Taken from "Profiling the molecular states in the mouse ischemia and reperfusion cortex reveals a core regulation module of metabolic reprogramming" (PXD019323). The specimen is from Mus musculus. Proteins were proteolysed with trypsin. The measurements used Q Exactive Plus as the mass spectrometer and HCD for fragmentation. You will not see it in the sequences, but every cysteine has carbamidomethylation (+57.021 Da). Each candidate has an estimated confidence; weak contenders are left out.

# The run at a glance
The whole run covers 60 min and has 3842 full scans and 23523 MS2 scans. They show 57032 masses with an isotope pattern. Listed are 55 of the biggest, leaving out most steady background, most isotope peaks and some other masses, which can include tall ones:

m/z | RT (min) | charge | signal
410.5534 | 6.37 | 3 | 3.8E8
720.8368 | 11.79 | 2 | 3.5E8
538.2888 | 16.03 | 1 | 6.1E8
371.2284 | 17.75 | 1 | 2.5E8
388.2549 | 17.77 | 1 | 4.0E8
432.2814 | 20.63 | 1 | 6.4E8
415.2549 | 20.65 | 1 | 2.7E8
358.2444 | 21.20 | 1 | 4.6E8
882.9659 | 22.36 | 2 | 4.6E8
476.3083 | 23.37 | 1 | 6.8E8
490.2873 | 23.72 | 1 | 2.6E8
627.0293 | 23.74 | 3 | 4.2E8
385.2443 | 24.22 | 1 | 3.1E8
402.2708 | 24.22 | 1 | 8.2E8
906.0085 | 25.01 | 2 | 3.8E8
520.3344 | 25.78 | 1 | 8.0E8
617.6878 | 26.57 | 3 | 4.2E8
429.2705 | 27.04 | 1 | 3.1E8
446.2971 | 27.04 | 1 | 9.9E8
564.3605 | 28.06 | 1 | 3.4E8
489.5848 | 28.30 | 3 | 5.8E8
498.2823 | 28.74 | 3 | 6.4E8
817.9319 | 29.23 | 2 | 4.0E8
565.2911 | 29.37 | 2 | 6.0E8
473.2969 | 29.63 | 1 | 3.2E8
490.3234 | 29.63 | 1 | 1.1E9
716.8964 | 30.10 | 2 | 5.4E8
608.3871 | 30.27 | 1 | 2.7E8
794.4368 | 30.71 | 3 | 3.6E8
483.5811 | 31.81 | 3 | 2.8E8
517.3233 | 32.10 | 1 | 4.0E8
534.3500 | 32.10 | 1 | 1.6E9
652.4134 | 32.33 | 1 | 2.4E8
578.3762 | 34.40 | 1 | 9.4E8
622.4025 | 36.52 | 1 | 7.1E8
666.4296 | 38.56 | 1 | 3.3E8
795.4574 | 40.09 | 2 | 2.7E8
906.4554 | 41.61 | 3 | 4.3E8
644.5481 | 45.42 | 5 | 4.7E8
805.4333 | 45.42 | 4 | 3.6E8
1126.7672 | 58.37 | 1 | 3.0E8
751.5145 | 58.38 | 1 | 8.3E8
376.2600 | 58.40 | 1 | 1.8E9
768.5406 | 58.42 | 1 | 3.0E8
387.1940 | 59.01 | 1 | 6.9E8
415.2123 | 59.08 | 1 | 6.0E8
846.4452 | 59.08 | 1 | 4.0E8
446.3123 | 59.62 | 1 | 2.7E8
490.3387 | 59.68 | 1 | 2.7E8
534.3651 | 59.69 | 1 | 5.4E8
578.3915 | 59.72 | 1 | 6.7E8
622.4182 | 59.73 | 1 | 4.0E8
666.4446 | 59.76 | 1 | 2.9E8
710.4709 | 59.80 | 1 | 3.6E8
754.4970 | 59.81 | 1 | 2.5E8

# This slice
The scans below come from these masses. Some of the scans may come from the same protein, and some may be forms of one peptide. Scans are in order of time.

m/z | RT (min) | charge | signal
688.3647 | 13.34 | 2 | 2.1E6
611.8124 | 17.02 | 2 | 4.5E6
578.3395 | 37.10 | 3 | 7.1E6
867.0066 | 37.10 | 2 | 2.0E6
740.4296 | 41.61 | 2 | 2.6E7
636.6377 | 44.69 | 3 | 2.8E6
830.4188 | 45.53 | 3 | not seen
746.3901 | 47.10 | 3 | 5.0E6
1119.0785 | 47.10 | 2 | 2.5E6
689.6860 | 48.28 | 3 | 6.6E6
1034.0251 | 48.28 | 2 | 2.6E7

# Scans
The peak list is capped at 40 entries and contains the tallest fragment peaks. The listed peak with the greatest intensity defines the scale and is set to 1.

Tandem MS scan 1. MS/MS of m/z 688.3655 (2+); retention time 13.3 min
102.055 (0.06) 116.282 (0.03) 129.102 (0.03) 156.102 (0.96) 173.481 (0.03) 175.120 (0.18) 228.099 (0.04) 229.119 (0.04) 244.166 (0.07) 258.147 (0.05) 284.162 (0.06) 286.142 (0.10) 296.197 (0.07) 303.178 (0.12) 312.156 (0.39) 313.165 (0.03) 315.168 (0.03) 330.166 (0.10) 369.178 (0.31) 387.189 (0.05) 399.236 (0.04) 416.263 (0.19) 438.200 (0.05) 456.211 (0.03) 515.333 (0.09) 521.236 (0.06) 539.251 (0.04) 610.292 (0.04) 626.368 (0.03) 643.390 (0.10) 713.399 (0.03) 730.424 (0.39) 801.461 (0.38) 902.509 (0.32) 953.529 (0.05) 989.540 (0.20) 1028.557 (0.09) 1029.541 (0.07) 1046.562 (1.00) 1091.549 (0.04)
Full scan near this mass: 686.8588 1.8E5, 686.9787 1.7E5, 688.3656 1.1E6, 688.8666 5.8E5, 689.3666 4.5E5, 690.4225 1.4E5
Call: EK[+72.0211]GSTASQVLQR, 90%
From: Solute carrier family 25 member 3 (Slc25a3, Q8VEM8)
Assigned peaks:
175.120	y1
303.178	y2
416.263	y3
515.333	y4
643.390	y5
730.424	y6
801.461	y7
902.509	y8
989.540	y9
1046.562	y10
330.166	b2
387.189	b3
399.236	y3-NH3
626.368	y5-NH3
713.399	y6-NH3
1028.557	y10-H2O
1029.541	y10-NH3
312.156	b2-H2O
369.178	b3-H2O
456.211	b4-H2O
102.055	a1
258.147	internal K[+72.0211]G
315.168	internal SQV

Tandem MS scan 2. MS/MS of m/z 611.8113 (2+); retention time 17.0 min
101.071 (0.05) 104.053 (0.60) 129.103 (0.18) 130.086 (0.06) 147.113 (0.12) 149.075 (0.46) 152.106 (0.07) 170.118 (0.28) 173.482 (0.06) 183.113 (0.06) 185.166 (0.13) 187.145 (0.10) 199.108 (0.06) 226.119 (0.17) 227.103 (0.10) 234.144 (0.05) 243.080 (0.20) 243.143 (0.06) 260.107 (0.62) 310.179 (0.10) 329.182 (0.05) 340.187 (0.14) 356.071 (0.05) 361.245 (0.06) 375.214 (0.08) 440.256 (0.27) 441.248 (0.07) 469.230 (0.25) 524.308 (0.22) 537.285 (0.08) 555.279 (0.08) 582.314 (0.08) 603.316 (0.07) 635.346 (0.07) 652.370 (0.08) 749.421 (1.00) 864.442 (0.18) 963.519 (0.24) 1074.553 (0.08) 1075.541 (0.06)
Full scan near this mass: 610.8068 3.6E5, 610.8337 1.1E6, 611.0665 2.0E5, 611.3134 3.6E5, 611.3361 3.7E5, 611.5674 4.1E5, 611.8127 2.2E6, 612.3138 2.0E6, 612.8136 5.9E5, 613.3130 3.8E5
Call: MQVDPQK[+86.0368]YK, 90%
From: Solute carrier family 25 member 3 (Slc25a3, Q8VEM8)
Assigned peaks:
147.113	y1
310.179	y2
524.308	y3
652.370	y4
749.421	y5
375.214	y5++
864.442	y6
963.519	y7
260.107	b2
129.103	y1-H2O
130.086	y1-NH3
635.346	y4-NH3
1074.553	y8-NH3
537.285	y8-H2O++
243.080	b2-NH3
226.119	internal PQ
555.279	internal DPQK[+86.0368]
603.316	internal PQK[+86.0368]Y
101.071	Imm-Q
104.053	Imm-M

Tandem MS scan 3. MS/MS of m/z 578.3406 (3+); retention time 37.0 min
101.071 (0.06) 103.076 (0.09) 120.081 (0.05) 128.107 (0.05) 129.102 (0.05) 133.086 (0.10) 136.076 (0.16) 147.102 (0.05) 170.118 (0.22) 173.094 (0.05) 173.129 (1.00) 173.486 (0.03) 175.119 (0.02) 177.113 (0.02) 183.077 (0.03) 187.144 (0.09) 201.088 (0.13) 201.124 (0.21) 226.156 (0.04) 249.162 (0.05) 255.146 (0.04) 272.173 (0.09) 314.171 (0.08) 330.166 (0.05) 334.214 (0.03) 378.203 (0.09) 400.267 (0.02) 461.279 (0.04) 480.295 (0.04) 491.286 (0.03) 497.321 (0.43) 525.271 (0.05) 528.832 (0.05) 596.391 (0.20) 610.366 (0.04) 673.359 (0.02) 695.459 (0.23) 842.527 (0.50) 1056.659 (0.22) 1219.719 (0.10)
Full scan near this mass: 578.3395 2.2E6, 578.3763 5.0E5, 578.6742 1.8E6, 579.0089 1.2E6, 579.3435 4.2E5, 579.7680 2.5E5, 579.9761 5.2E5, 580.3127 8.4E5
Call: TVEALYK[+86.0368]FVVPKPR, 90%
From: Solute carrier family 25 member 3 (Slc25a3, Q8VEM8)
Assigned peaks:
175.119	y1
272.173	y2
400.267	y3
497.321	y4
249.162	y4++
596.391	y5
695.459	y6
842.527	y7
1056.659	y8
528.832	y8++
1219.719	y9
610.366	y9++
201.124	b2
330.166	b3
255.146	y2-NH3
480.295	y4-NH3
173.129	a2
173.094	internal EA-CO
183.077	internal EA-H2O
201.088	internal EA
226.156	internal PK
314.171	internal EAL
378.203	internal YK[+86.0368]
461.279	internal K[+86.0368]FV
491.286	internal LYK[+86.0368]
525.271	internal YK[+86.0368]F
120.081	Imm-F
136.076	Imm-Y

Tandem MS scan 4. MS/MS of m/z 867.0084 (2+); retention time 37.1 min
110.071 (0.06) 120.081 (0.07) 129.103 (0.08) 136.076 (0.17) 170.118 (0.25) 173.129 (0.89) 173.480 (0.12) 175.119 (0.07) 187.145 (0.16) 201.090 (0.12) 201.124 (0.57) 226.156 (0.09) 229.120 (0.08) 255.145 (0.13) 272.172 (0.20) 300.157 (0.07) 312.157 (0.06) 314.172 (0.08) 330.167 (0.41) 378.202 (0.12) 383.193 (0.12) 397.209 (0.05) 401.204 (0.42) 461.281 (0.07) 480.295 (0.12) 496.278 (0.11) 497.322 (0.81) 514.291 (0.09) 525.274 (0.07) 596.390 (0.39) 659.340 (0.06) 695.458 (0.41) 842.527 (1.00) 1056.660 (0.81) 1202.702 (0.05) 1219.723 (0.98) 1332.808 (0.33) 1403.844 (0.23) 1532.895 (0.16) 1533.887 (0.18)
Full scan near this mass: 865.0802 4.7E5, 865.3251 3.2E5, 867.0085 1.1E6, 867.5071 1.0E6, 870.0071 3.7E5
The same neutral mass as scan 3, in a different charge state and at about the same time. Recurring here: scan 3's y1, y2, y4, y5, y6, y7, y8 and y9.
Call: TVEALYK[+86.0368]FVVPKPR, 90%
From: Solute carrier family 25 member 3 (Slc25a3, Q8VEM8)
Assigned peaks:
175.119	y1
272.172	y2
497.322	y4
596.390	y5
695.458	y6
842.527	y7
1056.660	y8
1219.723	y9
1332.808	y10
1403.844	y11
1532.895	y12
201.124	b2
330.167	b3
401.204	b4
514.291	b5
255.145	y2-NH3
480.295	y4-NH3
1202.702	y9-NH3
312.157	b3-H2O
383.193	b4-H2O
496.278	b5-H2O
659.340	b6-H2O
173.129	a2
226.156	internal PK
229.120	internal VE
300.157	internal VEA
314.172	internal EAL
378.202	internal YK[+86.0368]
461.281	internal K[+86.0368]FV
525.274	internal YK[+86.0368]F
120.081	Imm-F
136.076	Imm-Y
1533.887	y12 M+1

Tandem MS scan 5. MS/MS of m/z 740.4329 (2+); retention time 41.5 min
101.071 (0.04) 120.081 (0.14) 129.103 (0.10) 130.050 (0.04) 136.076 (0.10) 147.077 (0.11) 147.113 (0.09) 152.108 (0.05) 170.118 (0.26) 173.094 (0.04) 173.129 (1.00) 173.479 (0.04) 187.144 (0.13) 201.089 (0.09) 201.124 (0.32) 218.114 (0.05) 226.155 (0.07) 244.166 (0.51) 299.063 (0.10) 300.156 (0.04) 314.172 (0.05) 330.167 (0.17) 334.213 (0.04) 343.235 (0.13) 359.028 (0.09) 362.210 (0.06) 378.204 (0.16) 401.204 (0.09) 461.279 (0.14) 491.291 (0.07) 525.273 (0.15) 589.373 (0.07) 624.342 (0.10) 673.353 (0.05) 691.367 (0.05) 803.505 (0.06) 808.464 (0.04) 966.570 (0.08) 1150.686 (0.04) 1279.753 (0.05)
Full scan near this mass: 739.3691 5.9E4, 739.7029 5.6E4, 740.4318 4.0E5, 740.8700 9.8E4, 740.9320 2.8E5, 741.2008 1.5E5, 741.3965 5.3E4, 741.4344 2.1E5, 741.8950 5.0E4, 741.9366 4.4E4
Compared with scan 3, the neutral mass is about 253.15 Da lighter. Recurring here: that scan's b2 and b3. Moved by the same mass: that scan's y3 to 147.113 (y1 here), y4 to 244.166 (y2 here), y5 to 343.235 (y3 here), y7 to 589.373 (y5 here), y8 to 803.505 (y6 here).
Call: TVEALYK[+86.0368]FVVPK, 90%
From: Solute carrier family 25 member 3 (Slc25a3, Q8VEM8)
Assigned peaks:
147.113	y1
244.166	y2
343.235	y3
589.373	y5
803.505	y6
966.570	y7
1150.686	y9
201.124	b2
330.167	b3
401.204	b4
129.103	y1-H2O
226.155	y2-H2O
173.129	a2
173.094	internal EA-CO
201.089	internal EA
300.156	internal VEA
314.172	internal EAL
334.213	internal K[+86.0368]F-CO
362.210	internal K[+86.0368]F
378.204	internal YK[+86.0368]
461.279	internal K[+86.0368]FV
491.291	internal LYK[+86.0368]
525.273	internal YK[+86.0368]F
624.342	internal YK[+86.0368]FV
120.081	Imm-F
136.076	Imm-Y

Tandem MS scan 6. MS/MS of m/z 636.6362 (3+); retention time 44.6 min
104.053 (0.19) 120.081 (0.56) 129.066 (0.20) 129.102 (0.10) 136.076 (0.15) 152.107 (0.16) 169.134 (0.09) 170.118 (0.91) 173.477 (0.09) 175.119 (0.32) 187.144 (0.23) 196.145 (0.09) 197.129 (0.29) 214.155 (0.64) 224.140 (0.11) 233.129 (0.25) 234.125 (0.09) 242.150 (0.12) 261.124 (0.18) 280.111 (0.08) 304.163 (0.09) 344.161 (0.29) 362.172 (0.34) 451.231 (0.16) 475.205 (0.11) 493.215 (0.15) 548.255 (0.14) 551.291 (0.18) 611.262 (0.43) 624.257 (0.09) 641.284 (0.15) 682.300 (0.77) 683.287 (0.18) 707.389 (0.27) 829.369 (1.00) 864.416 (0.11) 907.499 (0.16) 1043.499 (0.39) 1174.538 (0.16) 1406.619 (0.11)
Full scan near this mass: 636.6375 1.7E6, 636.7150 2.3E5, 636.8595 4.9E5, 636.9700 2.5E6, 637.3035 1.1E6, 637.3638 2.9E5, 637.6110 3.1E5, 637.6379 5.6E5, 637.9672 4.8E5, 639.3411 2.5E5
Call: QIPYTMMK[+86.0368]FACFER, 90%
From: Solute carrier family 25 member 3 (Slc25a3, Q8VEM8)
Assigned peaks:
175.119	y1
304.163	y2
451.231	y3
611.262	y4
682.300	y5
829.369	y6
1043.499	y7
1174.538	y8
1406.619	y10
242.150	b2
224.140	b2-H2O
214.155	a2
233.129	internal PY-CO
261.124	internal PY
344.161	internal PYT-H2O
362.172	internal PYT
493.215	internal PYTM
624.257	internal PYTMM
104.053	Imm-M
120.081	Imm-F
136.076	Imm-Y

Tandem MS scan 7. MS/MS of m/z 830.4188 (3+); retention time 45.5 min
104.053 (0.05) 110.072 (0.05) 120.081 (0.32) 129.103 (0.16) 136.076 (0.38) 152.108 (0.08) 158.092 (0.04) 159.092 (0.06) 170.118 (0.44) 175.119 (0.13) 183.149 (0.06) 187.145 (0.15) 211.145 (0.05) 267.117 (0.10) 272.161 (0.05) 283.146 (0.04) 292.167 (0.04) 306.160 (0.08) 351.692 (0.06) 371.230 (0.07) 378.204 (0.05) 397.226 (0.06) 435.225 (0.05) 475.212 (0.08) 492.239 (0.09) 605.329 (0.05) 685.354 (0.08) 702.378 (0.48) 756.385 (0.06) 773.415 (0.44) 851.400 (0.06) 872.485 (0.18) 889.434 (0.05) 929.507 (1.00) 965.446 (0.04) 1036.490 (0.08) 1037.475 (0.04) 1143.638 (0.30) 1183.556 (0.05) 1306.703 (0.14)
Call: M[+15.9949]YKEEGLNAFYK[+70.0419]GVAPLWMR, 40%; something unlisted, 60%
From: Solute carrier family 25 member 3 (Slc25a3, Q8VEM8), if the peptide is right
Assigned peaks:
175.119	y1
306.160	y2
492.239	y3
605.329	y4
702.378	y5
351.692	y5++
773.415	y6
872.485	y7
929.507	y8
158.092	y1-NH3
475.212	y3-NH3
685.354	y5-NH3
756.385	y6-NH3
183.149	internal PL-CO
211.145	internal PL
292.167	internal YK
397.226	internal PLW
104.053	Imm-M
120.081	Imm-F
136.076	Imm-Y
159.092	Imm-W

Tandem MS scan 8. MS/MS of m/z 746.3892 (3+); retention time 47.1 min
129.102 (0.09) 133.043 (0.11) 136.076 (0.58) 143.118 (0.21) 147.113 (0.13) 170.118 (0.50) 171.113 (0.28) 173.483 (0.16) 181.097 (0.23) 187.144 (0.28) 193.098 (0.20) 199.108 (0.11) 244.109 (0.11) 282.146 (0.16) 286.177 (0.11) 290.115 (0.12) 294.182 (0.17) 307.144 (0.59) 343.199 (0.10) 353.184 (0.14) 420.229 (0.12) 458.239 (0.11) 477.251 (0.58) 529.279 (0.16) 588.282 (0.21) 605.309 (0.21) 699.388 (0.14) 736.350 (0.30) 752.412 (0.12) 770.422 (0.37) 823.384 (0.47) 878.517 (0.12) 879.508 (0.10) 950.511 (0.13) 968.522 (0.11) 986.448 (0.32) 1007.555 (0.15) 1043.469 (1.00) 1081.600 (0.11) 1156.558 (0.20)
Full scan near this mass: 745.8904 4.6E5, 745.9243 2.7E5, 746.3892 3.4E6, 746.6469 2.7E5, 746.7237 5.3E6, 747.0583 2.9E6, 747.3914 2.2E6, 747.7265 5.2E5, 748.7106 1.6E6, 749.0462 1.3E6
Call: GLAK[+86.0368]GWAPTLIGYSMQGLCK, 75%; something unlisted, 25%
From: Solute carrier family 25 member 3 (Slc25a3, Q8VEM8), if the peptide is right
Assigned peaks:
147.113	y1
307.144	y2
420.229	y3
477.251	y4
605.309	y5
736.350	y6
823.384	y7
986.448	y8
1043.469	y9
1156.558	y10
171.113	b2
699.388	b6
770.422	b7
968.522	b9
1081.600	b10
129.102	y1-H2O
290.115	y2-NH3
588.282	y5-NH3
752.412	b7-H2O
950.511	b9-H2O
143.118	a2
181.097	internal PT-H2O
199.108	internal PT
244.109	internal GW
286.177	internal AK[+86.0368]
343.199	internal AK[+86.0368]G
458.239	internal K[+86.0368]GW
529.279	internal AK[+86.0368]GW
133.043	Imm-C(cam)
136.076	Imm-Y

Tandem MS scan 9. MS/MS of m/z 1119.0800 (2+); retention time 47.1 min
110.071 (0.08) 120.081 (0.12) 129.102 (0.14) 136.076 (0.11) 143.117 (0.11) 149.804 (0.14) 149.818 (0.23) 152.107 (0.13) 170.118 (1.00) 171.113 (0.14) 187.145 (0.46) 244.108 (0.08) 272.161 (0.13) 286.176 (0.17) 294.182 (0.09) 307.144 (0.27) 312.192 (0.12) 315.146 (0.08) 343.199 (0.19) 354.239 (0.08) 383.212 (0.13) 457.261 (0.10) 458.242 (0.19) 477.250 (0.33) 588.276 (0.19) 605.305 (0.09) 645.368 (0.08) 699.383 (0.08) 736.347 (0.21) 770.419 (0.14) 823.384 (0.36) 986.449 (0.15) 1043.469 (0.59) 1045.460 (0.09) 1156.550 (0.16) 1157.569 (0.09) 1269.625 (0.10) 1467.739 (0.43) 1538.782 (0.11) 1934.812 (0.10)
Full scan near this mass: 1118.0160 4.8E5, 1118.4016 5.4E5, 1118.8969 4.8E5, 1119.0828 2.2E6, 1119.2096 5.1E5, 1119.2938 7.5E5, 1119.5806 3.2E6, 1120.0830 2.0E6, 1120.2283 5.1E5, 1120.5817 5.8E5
Call: GLAK[+86.0368]GWAPTLIGYSMQGLCK, 90%
From: Solute carrier family 25 member 3 (Slc25a3, Q8VEM8)
Assigned peaks:
307.144	y2
477.250	y4
605.305	y5
736.347	y6
823.384	y7
986.449	y8
1043.469	y9
1156.550	y10
1269.625	y11
1467.739	y13
1538.782	y14
171.113	b2
699.383	b6
770.419	b7
129.102	y1-H2O
588.276	y5-NH3
143.117	a2
244.108	internal GW
272.161	internal K[+86.0368]G
286.176	internal AK[+86.0368]
294.182	internal PTL-H2O
312.192	internal PTL
315.146	internal GWA
343.199	internal AK[+86.0368]G
458.242	internal K[+86.0368]GW
136.076	Imm-Y

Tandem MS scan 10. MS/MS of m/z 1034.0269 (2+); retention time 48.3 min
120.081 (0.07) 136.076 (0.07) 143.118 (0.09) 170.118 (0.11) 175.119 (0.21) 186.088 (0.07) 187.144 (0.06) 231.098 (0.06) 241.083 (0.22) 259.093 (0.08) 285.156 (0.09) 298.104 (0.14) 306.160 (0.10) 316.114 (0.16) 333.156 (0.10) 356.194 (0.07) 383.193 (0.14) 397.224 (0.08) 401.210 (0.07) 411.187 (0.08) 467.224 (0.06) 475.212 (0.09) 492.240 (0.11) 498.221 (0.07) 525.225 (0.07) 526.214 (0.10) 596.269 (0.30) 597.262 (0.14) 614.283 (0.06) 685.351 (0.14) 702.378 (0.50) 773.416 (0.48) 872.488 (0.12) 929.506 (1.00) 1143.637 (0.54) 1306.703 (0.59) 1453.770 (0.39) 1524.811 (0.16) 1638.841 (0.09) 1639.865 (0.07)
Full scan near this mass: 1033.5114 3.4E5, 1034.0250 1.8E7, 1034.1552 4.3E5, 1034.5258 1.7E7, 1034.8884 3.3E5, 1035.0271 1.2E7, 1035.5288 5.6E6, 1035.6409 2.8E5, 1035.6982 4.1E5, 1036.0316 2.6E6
Call: EEGLNAFYK[+86.0368]GVAPLWMR, 90%
From: Solute carrier family 25 member 3 (Slc25a3, Q8VEM8)
Assigned peaks:
175.119	y1
306.160	y2
492.240	y3
702.378	y5
773.416	y6
872.488	y7
929.506	y8
1143.637	y9
1306.703	y10
1453.770	y11
1524.811	y12
1638.841	y13
259.093	b2
316.114	b3
614.283	b6
475.212	y3-NH3
685.351	y5-NH3
241.083	b2-H2O
298.104	b3-H2O
411.187	b4-H2O
526.214	b5-NH3
596.269	b6-H2O
231.098	a2
186.088	internal NA
285.156	internal GLN
333.156	internal NAF
356.194	internal GLNA
397.224	internal PLW
120.081	Imm-F
136.076	Imm-Y

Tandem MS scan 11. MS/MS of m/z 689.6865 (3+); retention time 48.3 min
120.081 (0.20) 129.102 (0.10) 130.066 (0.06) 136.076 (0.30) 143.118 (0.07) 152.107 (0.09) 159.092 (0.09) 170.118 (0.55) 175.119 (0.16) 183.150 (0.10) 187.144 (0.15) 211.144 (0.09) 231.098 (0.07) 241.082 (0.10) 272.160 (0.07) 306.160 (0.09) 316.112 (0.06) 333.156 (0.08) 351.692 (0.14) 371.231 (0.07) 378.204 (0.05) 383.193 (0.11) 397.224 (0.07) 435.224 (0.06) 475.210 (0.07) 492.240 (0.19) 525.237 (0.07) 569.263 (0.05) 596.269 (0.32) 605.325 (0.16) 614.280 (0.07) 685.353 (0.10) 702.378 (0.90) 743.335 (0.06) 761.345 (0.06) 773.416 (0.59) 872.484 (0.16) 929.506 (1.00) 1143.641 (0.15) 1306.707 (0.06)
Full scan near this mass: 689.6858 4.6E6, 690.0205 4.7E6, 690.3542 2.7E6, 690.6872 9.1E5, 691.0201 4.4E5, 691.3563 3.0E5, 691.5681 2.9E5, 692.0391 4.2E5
Same neutral mass as scan 10, at another charge and at about the same time. Shared peaks include scan 10's y2, y3, y5, y6, y7, y8, y9 and y10.
Call: EEGLNAFYK[+86.0368]GVAPLWMR, 90%
From: Solute carrier family 25 member 3 (Slc25a3, Q8VEM8)
Assigned peaks:
175.119	y1
306.160	y2
492.240	y3
605.325	y4
702.378	y5
351.692	y5++
773.416	y6
872.484	y7
929.506	y8
1143.641	y9
1306.707	y10
316.112	b3
614.280	b6
761.345	b7
475.210	y3-NH3
685.353	y5-NH3
241.082	b2-H2O
525.237	b5-H2O
596.269	b6-H2O
743.335	b7-H2O
231.098	a2
183.150	internal PL-CO
211.144	internal PL
272.160	internal K[+86.0368]G
333.156	internal NAF
371.231	internal K[+86.0368]GV
378.204	internal YK[+86.0368]
397.224	internal PLW
435.224	internal YK[+86.0368]G
120.081	Imm-F
136.076	Imm-Y
159.092	Imm-W

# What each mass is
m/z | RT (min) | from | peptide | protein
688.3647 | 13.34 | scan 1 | EK[+72.0211]GSTASQVLQR | Slc25a3
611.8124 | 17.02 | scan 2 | MQVDPQK[+86.0368]YK | Slc25a3
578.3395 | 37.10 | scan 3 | TVEALYK[+86.0368]FVVPKPR | Slc25a3
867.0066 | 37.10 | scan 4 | TVEALYK[+86.0368]FVVPKPR | Slc25a3
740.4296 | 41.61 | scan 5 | TVEALYK[+86.0368]FVVPK | Slc25a3
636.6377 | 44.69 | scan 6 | QIPYTMMK[+86.0368]FACFER | Slc25a3
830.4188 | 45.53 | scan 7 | M[+15.9949]YKEEGLNAFYK[+70.0419]GVAPLWMR (only a guess) | Slc25a3, if the peptide is right
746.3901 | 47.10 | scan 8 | GLAK[+86.0368]GWAPTLIGYSMQGLCK (uncertain) | Slc25a3, if the peptide is right
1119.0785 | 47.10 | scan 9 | GLAK[+86.0368]GWAPTLIGYSMQGLCK | Slc25a3
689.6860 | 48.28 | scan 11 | EEGLNAFYK[+86.0368]GVAPLWMR | Slc25a3
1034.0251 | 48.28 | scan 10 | EEGLNAFYK[+86.0368]GVAPLWMR | Slc25a3

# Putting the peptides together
- Scans 1, 2, 3, 4, 5, 6, 9, 10 and 11: 7 peptides of Solute carrier family 25 member 3 (Slc25a3, Q8VEM8). These scans cover residues 88-96, 113-132, 205-249 and 289-300 of its 357 residues. Scans 7 and 8 may belong here too.